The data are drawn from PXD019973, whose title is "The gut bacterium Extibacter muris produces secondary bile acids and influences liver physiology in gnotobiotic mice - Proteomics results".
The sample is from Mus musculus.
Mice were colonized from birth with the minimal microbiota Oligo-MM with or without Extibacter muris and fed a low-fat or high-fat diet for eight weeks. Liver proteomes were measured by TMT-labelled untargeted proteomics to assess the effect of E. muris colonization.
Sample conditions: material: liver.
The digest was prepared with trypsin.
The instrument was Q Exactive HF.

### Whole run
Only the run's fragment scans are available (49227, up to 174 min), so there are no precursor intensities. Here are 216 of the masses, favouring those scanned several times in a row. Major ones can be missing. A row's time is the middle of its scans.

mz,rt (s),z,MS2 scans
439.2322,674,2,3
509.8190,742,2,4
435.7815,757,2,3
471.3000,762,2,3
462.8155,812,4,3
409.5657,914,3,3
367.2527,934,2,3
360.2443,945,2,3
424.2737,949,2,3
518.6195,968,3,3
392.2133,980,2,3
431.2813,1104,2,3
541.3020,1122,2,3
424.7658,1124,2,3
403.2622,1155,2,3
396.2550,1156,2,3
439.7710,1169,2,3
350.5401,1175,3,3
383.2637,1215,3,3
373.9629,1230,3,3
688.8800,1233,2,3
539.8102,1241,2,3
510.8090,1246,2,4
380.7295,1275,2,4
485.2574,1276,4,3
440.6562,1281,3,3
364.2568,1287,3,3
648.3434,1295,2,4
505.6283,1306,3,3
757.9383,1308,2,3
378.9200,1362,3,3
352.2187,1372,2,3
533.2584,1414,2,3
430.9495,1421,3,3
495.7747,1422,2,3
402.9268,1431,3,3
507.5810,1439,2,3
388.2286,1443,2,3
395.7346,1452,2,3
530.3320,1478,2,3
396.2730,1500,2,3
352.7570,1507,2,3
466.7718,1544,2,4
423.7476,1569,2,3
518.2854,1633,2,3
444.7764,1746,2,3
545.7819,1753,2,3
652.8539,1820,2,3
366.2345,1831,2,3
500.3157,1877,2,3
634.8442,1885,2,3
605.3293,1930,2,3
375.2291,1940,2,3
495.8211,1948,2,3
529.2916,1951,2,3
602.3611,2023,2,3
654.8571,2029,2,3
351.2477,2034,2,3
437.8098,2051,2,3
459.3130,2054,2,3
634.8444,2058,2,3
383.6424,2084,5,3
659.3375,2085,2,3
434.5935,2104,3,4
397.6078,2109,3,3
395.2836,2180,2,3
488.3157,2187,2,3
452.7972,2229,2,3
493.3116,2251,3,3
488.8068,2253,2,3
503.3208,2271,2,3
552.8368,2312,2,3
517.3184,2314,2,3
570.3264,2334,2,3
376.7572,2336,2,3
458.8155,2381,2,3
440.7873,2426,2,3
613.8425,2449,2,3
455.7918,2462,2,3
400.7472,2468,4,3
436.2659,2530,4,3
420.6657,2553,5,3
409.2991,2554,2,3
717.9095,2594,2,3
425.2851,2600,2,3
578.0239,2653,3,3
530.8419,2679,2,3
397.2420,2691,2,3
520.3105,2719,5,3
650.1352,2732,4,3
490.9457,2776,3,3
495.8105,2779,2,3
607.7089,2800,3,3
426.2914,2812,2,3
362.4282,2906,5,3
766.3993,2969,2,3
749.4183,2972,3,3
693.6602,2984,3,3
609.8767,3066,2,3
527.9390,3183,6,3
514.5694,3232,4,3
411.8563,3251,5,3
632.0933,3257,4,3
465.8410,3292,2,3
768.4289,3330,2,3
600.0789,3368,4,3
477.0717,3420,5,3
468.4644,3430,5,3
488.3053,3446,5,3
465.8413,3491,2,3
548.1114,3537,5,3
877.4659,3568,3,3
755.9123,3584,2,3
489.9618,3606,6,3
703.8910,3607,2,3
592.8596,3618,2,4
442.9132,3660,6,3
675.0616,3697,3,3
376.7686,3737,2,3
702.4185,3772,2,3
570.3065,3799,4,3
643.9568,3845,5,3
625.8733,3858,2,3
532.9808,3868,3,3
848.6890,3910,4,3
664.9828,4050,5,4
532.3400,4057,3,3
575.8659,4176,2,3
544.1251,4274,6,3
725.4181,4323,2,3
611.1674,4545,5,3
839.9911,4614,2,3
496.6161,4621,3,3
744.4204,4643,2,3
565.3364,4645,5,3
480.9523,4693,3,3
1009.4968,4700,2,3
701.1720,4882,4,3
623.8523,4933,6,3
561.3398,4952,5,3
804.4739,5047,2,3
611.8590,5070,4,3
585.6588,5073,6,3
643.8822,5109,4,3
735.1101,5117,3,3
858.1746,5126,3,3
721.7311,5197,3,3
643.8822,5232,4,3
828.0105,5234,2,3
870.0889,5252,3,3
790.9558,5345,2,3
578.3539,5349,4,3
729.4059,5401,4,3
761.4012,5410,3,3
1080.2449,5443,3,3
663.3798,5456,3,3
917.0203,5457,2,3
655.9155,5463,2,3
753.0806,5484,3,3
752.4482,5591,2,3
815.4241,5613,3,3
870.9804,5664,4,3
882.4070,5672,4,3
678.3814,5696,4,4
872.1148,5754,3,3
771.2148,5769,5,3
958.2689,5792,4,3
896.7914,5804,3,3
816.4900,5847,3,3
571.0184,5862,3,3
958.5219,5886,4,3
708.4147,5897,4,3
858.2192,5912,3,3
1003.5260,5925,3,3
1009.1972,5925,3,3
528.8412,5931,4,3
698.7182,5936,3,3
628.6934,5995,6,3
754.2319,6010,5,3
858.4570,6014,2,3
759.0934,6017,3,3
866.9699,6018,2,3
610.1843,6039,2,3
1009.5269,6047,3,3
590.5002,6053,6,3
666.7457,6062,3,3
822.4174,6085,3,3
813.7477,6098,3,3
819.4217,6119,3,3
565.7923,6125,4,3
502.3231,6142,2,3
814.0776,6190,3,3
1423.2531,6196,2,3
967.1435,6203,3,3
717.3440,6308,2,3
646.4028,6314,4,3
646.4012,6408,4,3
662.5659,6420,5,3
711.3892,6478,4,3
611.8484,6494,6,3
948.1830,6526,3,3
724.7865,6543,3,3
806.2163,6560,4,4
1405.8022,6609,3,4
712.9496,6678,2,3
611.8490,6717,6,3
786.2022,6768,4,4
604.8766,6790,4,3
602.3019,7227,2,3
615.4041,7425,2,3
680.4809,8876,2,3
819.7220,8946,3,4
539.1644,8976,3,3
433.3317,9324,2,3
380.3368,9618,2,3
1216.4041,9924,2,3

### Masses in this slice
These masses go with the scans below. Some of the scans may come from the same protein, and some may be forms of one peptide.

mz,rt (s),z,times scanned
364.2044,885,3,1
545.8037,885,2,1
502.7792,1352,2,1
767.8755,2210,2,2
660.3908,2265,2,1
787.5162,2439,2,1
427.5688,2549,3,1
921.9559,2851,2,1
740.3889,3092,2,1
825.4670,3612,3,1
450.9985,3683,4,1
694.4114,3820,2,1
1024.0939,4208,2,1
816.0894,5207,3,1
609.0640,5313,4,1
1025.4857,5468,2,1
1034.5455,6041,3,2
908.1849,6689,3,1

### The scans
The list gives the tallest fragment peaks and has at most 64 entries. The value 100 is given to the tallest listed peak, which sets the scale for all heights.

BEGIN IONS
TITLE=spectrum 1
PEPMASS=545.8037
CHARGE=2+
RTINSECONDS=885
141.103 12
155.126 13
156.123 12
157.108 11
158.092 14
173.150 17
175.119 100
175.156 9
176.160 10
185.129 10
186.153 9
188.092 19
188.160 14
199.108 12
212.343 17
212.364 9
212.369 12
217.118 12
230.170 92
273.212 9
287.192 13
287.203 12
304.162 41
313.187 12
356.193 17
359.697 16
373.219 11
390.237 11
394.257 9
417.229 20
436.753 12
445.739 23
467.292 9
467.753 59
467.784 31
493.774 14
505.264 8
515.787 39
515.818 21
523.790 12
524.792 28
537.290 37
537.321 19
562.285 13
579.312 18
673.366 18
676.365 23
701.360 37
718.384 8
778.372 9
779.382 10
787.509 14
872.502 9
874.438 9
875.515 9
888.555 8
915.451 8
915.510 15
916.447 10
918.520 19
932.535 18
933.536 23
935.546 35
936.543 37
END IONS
Peak annotations: 157.108 = y1-H2O, 158.092 = y1-NH3, 175.119 = y1, 230.170 = intact tag, 287.192 = b1, 356.193 = y3-NH3, 359.697 = b5²⁺, 373.219 = y3, 390.237 = a2, 505.264 = b3, 537.290 = precursor-NH3²⁺, 562.285 = b4, 701.360 = b5-NH3, 718.384 = b5
Peptide matches:
* (tmt)-GMSGRPTR (0.98)
From: Cytosol aminopeptidase (Lap3, Q9CPY7)

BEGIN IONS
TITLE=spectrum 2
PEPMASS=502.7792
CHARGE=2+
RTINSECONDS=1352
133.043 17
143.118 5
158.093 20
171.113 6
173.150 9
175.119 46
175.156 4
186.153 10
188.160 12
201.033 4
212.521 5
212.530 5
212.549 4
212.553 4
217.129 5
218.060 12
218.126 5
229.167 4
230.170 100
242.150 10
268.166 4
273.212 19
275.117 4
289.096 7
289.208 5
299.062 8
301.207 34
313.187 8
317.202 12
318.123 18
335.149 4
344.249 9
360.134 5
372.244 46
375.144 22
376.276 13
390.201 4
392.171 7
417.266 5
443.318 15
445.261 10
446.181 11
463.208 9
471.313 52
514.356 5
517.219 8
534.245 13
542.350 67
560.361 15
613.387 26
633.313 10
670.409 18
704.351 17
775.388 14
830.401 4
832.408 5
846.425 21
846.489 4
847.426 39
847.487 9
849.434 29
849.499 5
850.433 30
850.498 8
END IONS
Peak annotations: 133.043 = immonium C(cam), 143.118 = int AV-CO, 158.093 = y1-NH3, 171.113 = int AV, 175.119 = y1, 218.060 = int GC(cam), 230.170 = intact tag, 242.150 = int AVA, 273.212 = a1, 289.096 = int AGC(cam), 301.207 = b1, 313.187 = int AVAA, 318.123 = y2-NH3, 335.149 = y2, 344.249 = a2, 360.134 = int AAGC(cam), 372.244 = b2, 375.144 = y3-NH3, 392.171 = y3, 443.318 = a3, 446.181 = y4-NH3, 463.208 = y4, 471.313 = b3, 514.356 = a4, 517.219 = y5-NH3, 534.245 = y5, 542.350 = b4, 613.387 = b5, 633.313 = y6, 670.409 = b6, 704.351 = y7
Peptide matches:
* (tmt)-AAVAAGC(cam)R (0.99)
From: Cytosol aminopeptidase (Lap3, Q9CPY7)

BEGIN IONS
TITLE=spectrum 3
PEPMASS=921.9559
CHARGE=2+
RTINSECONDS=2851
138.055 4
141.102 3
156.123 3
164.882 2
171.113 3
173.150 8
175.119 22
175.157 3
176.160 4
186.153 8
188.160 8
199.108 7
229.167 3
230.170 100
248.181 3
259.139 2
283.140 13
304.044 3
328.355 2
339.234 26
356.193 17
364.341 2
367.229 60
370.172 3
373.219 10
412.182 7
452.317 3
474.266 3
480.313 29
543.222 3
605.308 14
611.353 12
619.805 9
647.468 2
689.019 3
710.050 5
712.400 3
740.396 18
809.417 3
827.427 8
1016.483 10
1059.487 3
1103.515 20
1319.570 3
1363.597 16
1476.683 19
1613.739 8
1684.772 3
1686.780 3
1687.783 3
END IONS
Peak annotations: 171.113 = int TP-CO, 175.119 = y1, 199.108 = int TP, 230.170 = intact tag, 259.139 = y2-NH3, 283.140 = int PAN, 339.234 = a1, 356.193 = y3-NH3, 367.229 = b1, 370.172 = int SPAN, 373.219 = y3, 412.182 = int PANE, 452.317 = a2, 474.266 = y4, 480.313 = b2, 543.222 = int PANEM, 605.308 = y5, 611.353 = b3, 619.805 = b9²⁺, 712.400 = a4, 740.396 = b4, 809.417 = b5-H2O, 827.427 = b5, 1016.483 = y9, 1103.515 = y10, 1363.597 = y12, 1476.683 = y13
Peptide matches:
* (tmt)-HLMESPANEMTPTR (0.99)
From: Cytosol aminopeptidase (Lap3, Q9CPY7)

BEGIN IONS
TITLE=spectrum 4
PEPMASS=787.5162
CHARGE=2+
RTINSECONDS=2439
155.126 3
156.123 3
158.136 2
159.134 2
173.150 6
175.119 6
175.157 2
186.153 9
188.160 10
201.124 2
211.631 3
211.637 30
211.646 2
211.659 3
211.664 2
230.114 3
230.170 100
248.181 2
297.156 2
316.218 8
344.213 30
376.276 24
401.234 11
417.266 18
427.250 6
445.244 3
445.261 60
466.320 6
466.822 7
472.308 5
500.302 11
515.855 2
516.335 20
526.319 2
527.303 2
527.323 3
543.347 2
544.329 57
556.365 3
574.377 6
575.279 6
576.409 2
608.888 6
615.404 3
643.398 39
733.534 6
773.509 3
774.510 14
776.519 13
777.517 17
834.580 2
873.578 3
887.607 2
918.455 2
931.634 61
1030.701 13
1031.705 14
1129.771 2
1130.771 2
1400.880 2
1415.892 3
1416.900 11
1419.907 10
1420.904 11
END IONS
Peak annotations: 201.124 = int TV, 230.170 = intact tag, 316.218 = a1, 344.213 = b1, 376.276 = y1, 417.266 = a2, 427.250 = b2-H2O, 445.261 = b2, 466.320 = y4²⁺, 466.822 = y4²⁺ M+1, 515.855 = y5²⁺, 516.335 = a3, 526.319 = b3-H2O, 527.303 = b3-NH3, 544.329 = b3, 556.365 = int PTK(tmt), 615.404 = a4, 643.398 = b4, 733.534 = y2, 834.580 = y3, 931.634 = y4, 1030.701 = y5, 1031.705 = y5 M+1, 1129.771 = y6, 1130.771 = y6 M+1
Peptide matches:
* (tmt)-NTVVPTK(tmt)K(tmt) (0.99)
From: Endoplasmic reticulum chaperone BiP (Hspa5, P20029)

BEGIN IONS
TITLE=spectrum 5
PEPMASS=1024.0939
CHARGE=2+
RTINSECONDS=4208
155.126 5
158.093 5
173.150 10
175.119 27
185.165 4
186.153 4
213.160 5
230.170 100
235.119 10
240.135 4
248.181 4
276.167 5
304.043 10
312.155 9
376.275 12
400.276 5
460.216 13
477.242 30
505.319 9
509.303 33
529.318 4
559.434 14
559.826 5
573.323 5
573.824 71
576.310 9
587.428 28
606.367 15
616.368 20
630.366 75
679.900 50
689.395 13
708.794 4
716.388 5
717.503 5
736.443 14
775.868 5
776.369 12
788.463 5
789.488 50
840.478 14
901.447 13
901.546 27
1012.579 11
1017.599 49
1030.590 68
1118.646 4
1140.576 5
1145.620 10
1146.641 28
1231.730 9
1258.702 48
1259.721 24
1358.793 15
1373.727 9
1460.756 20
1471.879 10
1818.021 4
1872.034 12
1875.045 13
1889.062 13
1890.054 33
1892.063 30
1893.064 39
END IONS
Peak annotations: 158.093 = y1-NH3, 175.119 = y1, 185.165 = int IV-CO, 213.160 = int IV, 230.170 = intact tag, 276.167 = y2, 460.216 = y5-NH3, 477.242 = y5, 559.434 = a1, 576.310 = y6, 587.428 = b1, 630.366 = b7²⁺, 679.900 = b8²⁺, 689.395 = y7, 736.443 = b9²⁺, 788.463 = y8, 789.488 = b3, 901.546 = y9, 1012.579 = y10-H2O, 1017.599 = b5, 1030.590 = y10, 1118.646 = a6, 1145.620 = y11, 1146.641 = b6, 1231.730 = a7, 1258.702 = y12, 1259.721 = b7, 1358.793 = b8, 1373.727 = y13, 1460.756 = y14, 1471.879 = b9
Peptide matches:
* (tmt)-K(tmt)SDIDEIVLVGGSTR (0.99)
From: Endoplasmic reticulum chaperone BiP (Hspa5, P20029)

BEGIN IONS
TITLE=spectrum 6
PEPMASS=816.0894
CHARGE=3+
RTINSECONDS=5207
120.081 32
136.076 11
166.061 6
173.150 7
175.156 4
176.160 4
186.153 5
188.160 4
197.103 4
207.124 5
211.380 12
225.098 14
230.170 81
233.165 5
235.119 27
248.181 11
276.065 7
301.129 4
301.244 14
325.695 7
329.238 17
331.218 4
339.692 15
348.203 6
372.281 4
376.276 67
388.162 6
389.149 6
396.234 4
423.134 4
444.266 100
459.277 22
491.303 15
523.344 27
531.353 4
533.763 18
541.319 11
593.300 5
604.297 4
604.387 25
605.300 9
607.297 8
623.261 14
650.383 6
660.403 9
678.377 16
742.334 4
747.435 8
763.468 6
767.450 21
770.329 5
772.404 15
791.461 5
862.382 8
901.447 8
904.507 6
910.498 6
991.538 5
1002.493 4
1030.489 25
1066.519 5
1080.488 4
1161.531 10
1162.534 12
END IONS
Peak annotations: 120.081 = immonium F, 136.076 = immonium Y, 197.103 = int SH-CO, 207.124 = int PH-CO, 225.098 = int SH, 230.170 = intact tag, 235.119 = int PH, 276.065 = int C(cam)D, 301.129 = int HY, 301.244 = a1, 329.238 = b1, 339.692 = b4²⁺, 348.203 = int PHL, 376.276 = y1, 388.162 = int SHY, 389.149 = int LC(cam)D, 396.234 = b5²⁺, 423.134 = int C(cam)DF, 444.266 = b2, 491.303 = y2, 533.763 = b7²⁺, 541.319 = b3, 604.387 = y3, 607.297 = b8²⁺, 623.261 = int PHLC(cam)D, 650.383 = a4, 678.377 = b4, 763.468 = a5, 767.450 = y4, 770.329 = int PHLC(cam)DF, 791.461 = b5, 904.507 = y5, 991.538 = y6, 1066.519 = b7
Peptide matches:
* (tmt)-VDPHLC(cam)DFLESHYLDK(tmt) (0.99)
From: a variant or close relative of Ferritin light chain 1 (Ftl1, P29391)

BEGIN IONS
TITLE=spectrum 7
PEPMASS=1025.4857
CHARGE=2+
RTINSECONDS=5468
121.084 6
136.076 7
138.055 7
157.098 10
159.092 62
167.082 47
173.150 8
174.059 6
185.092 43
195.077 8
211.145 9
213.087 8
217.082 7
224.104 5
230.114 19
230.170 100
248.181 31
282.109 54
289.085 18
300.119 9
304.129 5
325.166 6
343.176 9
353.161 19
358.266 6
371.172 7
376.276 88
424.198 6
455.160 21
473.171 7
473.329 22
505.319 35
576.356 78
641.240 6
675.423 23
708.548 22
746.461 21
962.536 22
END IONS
Peak annotations: 157.098 = int PS-CO, 159.092 = immonium W, 167.082 = int PS-H2O, 174.059 = b1, 185.092 = int PS, 213.087 = int DP, 217.082 = int ES, 230.114 = int TQ, 230.170 = intact tag, 282.109 = int DPS-H2O, 289.085 = b2, 300.119 = int DPS, 353.161 = int PSW-H2O, 358.266 = y1-H2O, 371.172 = int PSW, 376.276 = y1, 455.160 = b4-H2O, 473.171 = b4, 505.319 = y2, 576.356 = y3, 641.240 = b5-H2O, 675.423 = y4, 746.461 = y5, 962.536 = y7
Peptide matches:
* (ac)-MDPSWATQESEAVAEK(tmt) (0.99)
From: StAR-related lipid transfer protein 5 (Stard5, Q9EPQ7)

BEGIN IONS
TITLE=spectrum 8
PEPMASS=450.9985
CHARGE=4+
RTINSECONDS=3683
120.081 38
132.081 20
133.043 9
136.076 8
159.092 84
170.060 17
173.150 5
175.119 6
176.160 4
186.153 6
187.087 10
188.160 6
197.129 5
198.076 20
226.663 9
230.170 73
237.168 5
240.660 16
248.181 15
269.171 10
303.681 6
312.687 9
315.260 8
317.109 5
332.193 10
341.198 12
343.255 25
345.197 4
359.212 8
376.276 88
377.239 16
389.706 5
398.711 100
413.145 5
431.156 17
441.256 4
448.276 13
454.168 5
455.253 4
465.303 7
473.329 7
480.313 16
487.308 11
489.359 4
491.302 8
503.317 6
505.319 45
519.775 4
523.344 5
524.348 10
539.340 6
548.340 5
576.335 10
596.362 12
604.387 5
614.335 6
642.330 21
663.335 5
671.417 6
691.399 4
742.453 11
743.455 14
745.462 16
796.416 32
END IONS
Peak annotations: 159.092 = immonium W, 230.170 = intact tag, 240.660 = b2²⁺, 269.171 = b3²⁺, 303.681 = b4-H2O²⁺, 312.687 = b4²⁺, 315.260 = a1, 317.109 = int GSGD, 332.193 = b5-H2O²⁺, 341.198 = b5²⁺, 343.255 = b1, 376.276 = y1, 389.706 = b6-H2O²⁺, 398.711 = b6²⁺, 455.253 = b7²⁺, 480.313 = b2, 487.308 = y2-H2O, 505.319 = y2, 519.775 = b8²⁺, 691.399 = y3, 796.416 = b6
Peptide matches:
* (tmt)-LHGSGDLEAWEK(tmt) as its M+1 isotope (0.99)
From: Cytosol aminopeptidase (Lap3, Q9CPY7)

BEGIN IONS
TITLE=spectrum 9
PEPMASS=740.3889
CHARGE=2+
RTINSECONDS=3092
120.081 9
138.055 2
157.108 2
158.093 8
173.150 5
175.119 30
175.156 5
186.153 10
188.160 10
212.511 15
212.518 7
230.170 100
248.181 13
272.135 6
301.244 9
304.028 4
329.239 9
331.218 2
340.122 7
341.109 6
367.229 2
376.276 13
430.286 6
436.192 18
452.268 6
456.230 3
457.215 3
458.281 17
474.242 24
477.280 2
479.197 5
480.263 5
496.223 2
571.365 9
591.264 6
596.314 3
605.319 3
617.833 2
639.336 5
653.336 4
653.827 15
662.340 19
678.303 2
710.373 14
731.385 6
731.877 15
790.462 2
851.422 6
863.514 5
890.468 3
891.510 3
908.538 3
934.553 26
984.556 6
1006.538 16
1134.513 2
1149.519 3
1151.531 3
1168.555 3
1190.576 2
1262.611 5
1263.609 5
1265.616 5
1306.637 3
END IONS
Peak annotations: 157.108 = y1-H2O, 158.093 = y1-NH3, 175.119 = y1, 230.170 = intact tag, 272.135 = y2-NH3, 301.244 = a1, 329.239 = b1, 430.286 = a2, 456.230 = y4-H2O, 457.215 = y4-NH3, 458.281 = b2, 474.242 = y4, 571.365 = b3, 731.385 = precursor-H2O²⁺, 731.877 = precursor-NH3²⁺, 1006.538 = b7, 1134.513 = y10-NH3, 1151.531 = y10
Peptide matches:
* (tmt)-VEIIANDQGNR, carrying a sodium ion in place of a proton (+21.982 Da) at an undetermined site (0.90)
From: Endoplasmic reticulum chaperone BiP (Hspa5, P20029) (or a close relative)

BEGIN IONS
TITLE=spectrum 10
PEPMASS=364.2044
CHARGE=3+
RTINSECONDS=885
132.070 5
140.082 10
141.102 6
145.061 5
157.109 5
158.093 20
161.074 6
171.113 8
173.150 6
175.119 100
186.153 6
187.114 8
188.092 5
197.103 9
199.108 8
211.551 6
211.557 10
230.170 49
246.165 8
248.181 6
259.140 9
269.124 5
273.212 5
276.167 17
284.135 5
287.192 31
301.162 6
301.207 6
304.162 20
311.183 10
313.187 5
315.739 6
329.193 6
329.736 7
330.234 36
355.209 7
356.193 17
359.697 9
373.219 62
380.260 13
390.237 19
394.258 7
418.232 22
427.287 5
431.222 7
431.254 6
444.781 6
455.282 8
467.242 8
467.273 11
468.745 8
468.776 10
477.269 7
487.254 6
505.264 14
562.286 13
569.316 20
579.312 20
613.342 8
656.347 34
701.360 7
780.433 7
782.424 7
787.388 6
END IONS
The same neutral mass as scan 1, in a different charge state and at about the same time. Shared peaks include that scan's b1, b3, b4, b5²⁺, y1 and y3.
Peak annotations: 145.061 = int SG, 157.109 = y1-H2O, 158.093 = y1-NH3, 171.113 = int PT-CO, 175.119 = y1, 187.114 = y3²⁺, 199.108 = int PT, 230.170 = intact tag, 259.140 = y2-NH3, 276.167 = y2, 287.192 = b1, 301.162 = int SGR, 311.183 = int GRP, 355.209 = y3-H2O, 356.193 = y3-NH3, 359.697 = b5²⁺, 373.219 = y3, 390.237 = a2, 418.232 = b2, 477.269 = a3, 487.254 = b3-H2O, 505.264 = b3, 562.286 = b4, 569.316 = y5-NH3, 656.347 = y6-NH3, 701.360 = b5-NH3, 787.388 = y7-NH3
Peptide matches:
* (tmt)-GMSGRPTR (0.99)
From: Cytosol aminopeptidase (Lap3, Q9CPY7)

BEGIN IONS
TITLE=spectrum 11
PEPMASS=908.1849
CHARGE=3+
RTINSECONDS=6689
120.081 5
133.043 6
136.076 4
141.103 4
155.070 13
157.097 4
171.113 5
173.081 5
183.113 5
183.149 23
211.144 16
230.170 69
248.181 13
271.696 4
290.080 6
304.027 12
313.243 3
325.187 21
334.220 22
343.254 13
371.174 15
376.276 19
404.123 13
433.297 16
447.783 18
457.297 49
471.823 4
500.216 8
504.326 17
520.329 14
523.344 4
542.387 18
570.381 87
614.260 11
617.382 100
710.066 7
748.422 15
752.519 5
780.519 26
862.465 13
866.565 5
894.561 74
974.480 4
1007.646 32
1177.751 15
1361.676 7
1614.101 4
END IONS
Peak annotations: 133.043 = immonium C(cam), 171.113 = int IG, 183.149 = int LP-CO, 211.144 = int LP, 230.170 = intact tag, 290.080 = int C(cam)E, 325.187 = int NLP, 343.254 = b1, 371.174 = int PLC(cam), 376.276 = y1, 404.123 = int C(cam)EN, 433.297 = y2, 457.297 = b2, 500.216 = int PLC(cam)E, 520.329 = y3, 542.387 = a3, 570.381 = b3, 614.260 = int PLC(cam)EN, 617.382 = y4, 748.422 = y5, 752.519 = a5, 780.519 = b5, 862.465 = y6, 866.565 = a6, 894.561 = b6, 974.480 = y7-NH3, 1007.646 = b7, 1177.751 = b9, 1361.676 = y10
Peptide matches:
* (tmt)-LNLPINIIGLAPLC(cam)ENMPSGK(tmt) (0.99)
From: Cytosol aminopeptidase (Lap3, Q9CPY7)

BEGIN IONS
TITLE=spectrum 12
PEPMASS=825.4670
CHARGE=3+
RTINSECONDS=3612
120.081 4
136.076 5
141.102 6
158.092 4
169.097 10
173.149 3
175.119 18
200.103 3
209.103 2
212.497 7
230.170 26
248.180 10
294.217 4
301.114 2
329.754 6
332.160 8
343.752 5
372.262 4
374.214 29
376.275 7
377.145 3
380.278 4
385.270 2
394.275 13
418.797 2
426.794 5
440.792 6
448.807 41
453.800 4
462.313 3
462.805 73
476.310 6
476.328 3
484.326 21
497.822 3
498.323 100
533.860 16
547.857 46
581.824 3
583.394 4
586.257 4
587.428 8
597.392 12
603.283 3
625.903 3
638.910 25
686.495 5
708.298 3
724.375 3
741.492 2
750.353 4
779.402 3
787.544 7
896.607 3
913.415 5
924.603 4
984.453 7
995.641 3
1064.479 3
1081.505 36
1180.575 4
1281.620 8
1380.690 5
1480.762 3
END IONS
Peak annotations: 120.081 = immonium F, 136.076 = immonium Y, 141.102 = int PA-CO, 158.092 = y1-NH3, 169.097 = int PA, 175.119 = y1, 200.103 = int AQ, 209.103 = int HA, 230.170 = intact tag, 294.217 = b1²⁺, 301.114 = int NDA, 332.160 = int PAY, 343.752 = b2²⁺, 374.214 = y3, 377.145 = int FND, 385.270 = b3-H2O²⁺, 394.275 = b3²⁺, 453.800 = b4-H2O²⁺, 462.805 = b4²⁺, 498.323 = b5²⁺, 547.857 = b6²⁺, 586.257 = y5-NH3, 587.428 = b1, 597.392 = b7²⁺, 603.283 = y5, 638.910 = b8-H2O²⁺, 686.495 = b2, 708.298 = int PAYFND, 750.353 = y6, 787.544 = b3, 896.607 = a4, 913.415 = y7, 924.603 = b4, 984.453 = y8, 995.641 = b5, 1064.479 = y9-NH3, 1081.505 = y9, 1180.575 = y10, 1281.620 = y11, 1380.690 = y12
Peptide matches:
* (tmt)-K(tmt)VTHAVVTVPAYFNDAQR (0.99)
From: Endoplasmic reticulum chaperone BiP (Hspa5, P20029)

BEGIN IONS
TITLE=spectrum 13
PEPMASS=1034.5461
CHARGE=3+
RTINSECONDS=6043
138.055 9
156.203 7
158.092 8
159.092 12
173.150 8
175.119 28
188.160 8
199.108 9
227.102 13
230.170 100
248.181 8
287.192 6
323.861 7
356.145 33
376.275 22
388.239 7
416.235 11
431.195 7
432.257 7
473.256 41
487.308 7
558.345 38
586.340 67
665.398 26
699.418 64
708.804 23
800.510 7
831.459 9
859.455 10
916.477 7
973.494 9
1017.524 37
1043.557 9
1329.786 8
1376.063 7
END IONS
Peak annotations: 158.092 = y1-NH3, 159.092 = immonium W, 175.119 = y1, 199.108 = int TP, 227.102 = int PE, 230.170 = intact tag, 287.192 = b1, 356.145 = int PEE, 388.239 = a2, 416.235 = b2, 432.257 = y4, 473.256 = b3, 558.345 = a4, 586.340 = b4, 665.398 = y10²⁺, 699.418 = b5, 831.459 = a6, 859.455 = b6, 916.477 = b7, 1017.524 = b8, 1329.786 = y10
Peptide matches:
* (tmt)-GEGILC(cam)GTPEEVWDC(cam)IK(tmt)PVASGLR (0.90)
From: StAR-related lipid transfer protein 5 (Stard5, Q9EPQ7)

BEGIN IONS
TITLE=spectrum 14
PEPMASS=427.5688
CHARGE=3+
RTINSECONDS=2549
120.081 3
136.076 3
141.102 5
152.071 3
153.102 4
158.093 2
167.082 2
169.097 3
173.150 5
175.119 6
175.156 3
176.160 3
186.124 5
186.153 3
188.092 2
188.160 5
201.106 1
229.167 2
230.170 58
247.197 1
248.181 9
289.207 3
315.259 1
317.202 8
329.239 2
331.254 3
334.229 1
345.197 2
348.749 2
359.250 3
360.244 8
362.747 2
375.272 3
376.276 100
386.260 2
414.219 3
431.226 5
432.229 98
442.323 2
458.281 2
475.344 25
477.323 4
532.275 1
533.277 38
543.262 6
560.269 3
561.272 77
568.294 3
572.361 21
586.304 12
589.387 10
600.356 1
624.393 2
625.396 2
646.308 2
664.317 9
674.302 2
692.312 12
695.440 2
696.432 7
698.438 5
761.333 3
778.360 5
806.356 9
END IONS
Peak annotations: 230.170 = intact tag, 289.207 = a1, 317.202 = b1, 359.250 = y1-NH3, 376.276 = y1, 414.219 = b2-H2O, 432.229 = b2, 475.344 = y2, 533.277 = a3, 543.262 = b3-H2O, 561.272 = b3, 572.361 = y3-NH3, 589.387 = y3, 664.317 = a4, 674.302 = b4-H2O, 692.312 = b4, 778.360 = a5, 806.356 = b5
Peptide matches:
* (tmt)-SDEMNVK(tmt) (0.99)
From: Myosin light polypeptide 6 (Myl6, Q60605)

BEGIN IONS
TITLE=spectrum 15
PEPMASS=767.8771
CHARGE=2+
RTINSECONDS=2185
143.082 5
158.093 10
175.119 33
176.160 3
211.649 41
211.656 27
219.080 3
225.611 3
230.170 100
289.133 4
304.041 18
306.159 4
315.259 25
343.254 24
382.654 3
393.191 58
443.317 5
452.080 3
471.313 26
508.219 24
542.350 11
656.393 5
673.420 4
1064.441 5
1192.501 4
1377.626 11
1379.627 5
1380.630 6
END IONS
Peak annotations: 158.093 = y1-NH3, 175.119 = y1, 219.080 = int SM, 230.170 = intact tag, 289.133 = y2-NH3, 306.159 = y2, 315.259 = a1, 343.254 = b1, 393.191 = y3, 443.317 = a2, 471.313 = b2, 508.219 = y4, 542.350 = b3, 656.393 = b4, 1064.441 = y9, 1192.501 = y10
Peptide matches:
* (tmt)-IQANQQDDSMR (0.99)
From: Lipolysis-stimulated lipoprotein receptor (Lsr, Q99KG5)

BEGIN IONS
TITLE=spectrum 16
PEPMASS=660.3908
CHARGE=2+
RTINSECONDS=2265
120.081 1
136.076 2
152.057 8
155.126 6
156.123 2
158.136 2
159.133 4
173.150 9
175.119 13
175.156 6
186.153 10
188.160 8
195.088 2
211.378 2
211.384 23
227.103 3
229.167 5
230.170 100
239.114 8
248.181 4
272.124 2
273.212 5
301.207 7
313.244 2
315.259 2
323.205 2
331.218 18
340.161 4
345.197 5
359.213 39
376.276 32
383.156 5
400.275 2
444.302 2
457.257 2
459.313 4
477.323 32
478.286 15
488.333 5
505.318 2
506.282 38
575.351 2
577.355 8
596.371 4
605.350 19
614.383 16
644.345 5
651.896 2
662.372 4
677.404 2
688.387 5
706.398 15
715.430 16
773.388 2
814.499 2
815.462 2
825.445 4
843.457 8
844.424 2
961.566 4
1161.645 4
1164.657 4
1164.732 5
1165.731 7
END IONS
Peak annotations: 120.081 = immonium F, 230.170 = intact tag, 239.114 = int TH, 331.218 = a1, 340.161 = int THT, 359.213 = b1, 376.276 = y1, 459.313 = y2-H2O, 477.323 = y2, 478.286 = a2, 506.282 = b2, 577.355 = a3, 596.371 = y3-H2O, 605.350 = b3, 614.383 = y3, 688.387 = b4-H2O, 706.398 = b4, 715.430 = y4, 814.499 = y5, 815.462 = a5, 825.445 = b5-H2O, 843.457 = b5, 961.566 = y6
Peptide matches:
* (tmt)-EFVTHTK(tmt) (0.99)
From: Cytosol aminopeptidase (Lap3, Q9CPY7)
Likely co-fragmented peptide: (tmt)-AVEDEATK(tmt) [z=2] - 400.275 = b2, 644.345 = b4, 677.404 = y4, 773.388 = b5, 844.424 = b6

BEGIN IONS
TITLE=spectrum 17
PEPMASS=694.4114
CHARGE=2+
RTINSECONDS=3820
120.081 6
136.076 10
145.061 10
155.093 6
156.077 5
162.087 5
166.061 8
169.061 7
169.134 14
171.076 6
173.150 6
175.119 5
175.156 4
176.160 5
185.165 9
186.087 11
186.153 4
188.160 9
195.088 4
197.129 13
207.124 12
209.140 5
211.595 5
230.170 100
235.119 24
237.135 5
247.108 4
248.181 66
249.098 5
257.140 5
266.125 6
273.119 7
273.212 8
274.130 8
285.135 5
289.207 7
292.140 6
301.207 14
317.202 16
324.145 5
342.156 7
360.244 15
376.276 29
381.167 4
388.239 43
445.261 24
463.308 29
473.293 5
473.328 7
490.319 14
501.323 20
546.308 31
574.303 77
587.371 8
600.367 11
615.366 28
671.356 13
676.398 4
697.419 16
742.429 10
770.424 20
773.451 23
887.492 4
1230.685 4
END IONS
Peak annotations: nothing assigned
Peptide matches: no confident match

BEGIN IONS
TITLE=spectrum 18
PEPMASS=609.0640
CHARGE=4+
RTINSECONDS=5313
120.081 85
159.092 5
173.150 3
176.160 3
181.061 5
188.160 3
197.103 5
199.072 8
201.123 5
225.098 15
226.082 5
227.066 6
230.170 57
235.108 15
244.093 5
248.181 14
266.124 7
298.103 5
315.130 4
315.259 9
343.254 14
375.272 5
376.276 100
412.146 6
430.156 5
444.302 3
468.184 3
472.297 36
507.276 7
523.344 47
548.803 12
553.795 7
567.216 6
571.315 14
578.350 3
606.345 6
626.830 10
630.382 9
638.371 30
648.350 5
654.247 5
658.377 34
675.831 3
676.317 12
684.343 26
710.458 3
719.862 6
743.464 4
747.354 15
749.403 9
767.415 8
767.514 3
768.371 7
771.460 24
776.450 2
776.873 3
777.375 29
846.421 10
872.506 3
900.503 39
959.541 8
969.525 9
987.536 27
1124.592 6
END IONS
Peak annotations: 120.081 = immonium F, 159.092 = immonium W, 197.103 = int SH-CO, 225.098 = int SH, 230.170 = intact tag, 244.093 = int QD, 266.124 = int HQ, 315.130 = int QDA, 315.259 = a1, 343.254 = b1, 376.276 = y1, 430.156 = int QDAD, 444.302 = a2, 468.184 = int SHQD, 472.297 = b2, 523.344 = y2, 553.795 = b7-H2O²⁺, 626.830 = b8²⁺, 630.382 = a3, 638.371 = y3, 658.377 = b3, 675.831 = b9-NH3²⁺, 684.343 = b9²⁺, 719.862 = b10²⁺, 743.464 = a4, 749.403 = y4-H2O, 767.415 = y4, 768.371 = b11-H2O²⁺, 771.460 = b4, 777.375 = b11²⁺, 872.506 = a5, 900.503 = b5, 959.541 = a6, 969.525 = b6-H2O, 987.536 = b6, 1124.592 = b7
Peptide matches:
* (tmt)-IEWLESHQDADIEDFK(tmt) (0.99)
From: Endoplasmic reticulum chaperone BiP (Hspa5, P20029)

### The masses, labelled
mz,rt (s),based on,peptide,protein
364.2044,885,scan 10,(tmt)-GMSGRPTR,Lap3
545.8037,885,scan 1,(tmt)-GMSGRPTR,Lap3
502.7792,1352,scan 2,(tmt)-AAVAAGC(cam)R,Lap3
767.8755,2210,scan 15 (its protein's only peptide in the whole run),(tmt)-IQANQQDDSMR,Lsr (rests on one peptide)
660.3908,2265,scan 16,(tmt)-EFVTHTK(tmt),Lap3
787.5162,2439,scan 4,(tmt)-NTVVPTK(tmt)K(tmt),Hspa5
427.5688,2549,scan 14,(tmt)-SDEMNVK(tmt),Myl6
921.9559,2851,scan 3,(tmt)-HLMESPANEMTPTR,Lap3
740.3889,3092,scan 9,"(tmt)-VEIIANDQGNR and a sodium ion in place of a proton (+21.982 Da), position not fixed by the fragments",Hspa5 (or a close relative)
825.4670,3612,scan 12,(tmt)-K(tmt)VTHAVVTVPAYFNDAQR,Hspa5
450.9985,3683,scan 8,(tmt)-LHGSGDLEAWEK(tmt) as its M+1 isotope,Lap3
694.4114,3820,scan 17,no label,-
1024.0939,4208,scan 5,(tmt)-K(tmt)SDIDEIVLVGGSTR,Hspa5
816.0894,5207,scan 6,(tmt)-VDPHLC(cam)DFLESHYLDK(tmt),a variant or close relative of Ftl1
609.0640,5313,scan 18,(tmt)-IEWLESHQDADIEDFK(tmt),Hspa5
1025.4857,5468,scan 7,(ac)-MDPSWATQESEAVAEK(tmt),Stard5
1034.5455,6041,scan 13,(tmt)-GEGILC(cam)GTPEEVWDC(cam)IK(tmt)PVASGLR,Stard5
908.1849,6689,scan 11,(tmt)-LNLPINIIGLAPLC(cam)ENMPSGK(tmt),Lap3

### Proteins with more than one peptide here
- Scans 1, 2, 3, 8, 10, 11 and 16: 6 peptides of Cytosol aminopeptidase (Lap3, Q9CPY7). These scans cover residues 123-130, 177-188, 201-214, 322-342, 470-476 and 498-505 of its 519 residues.
- Scans 4, 5, 9, 12 and 18: 5 peptides of Endoplasmic reticulum chaperone BiP (Hspa5, P20029). These scans cover residues 51-61, 165-182, 354-368, 441-448 and 603-618 of its 655 residues. 1 of the peptides could also come from a close relative.
- Scans 7 and 13: 2 peptides of StAR-related lipid transfer protein 5 (Stard5, Q9EPQ7). These scans cover residues 1-16 and 53-76 of its 213 residues.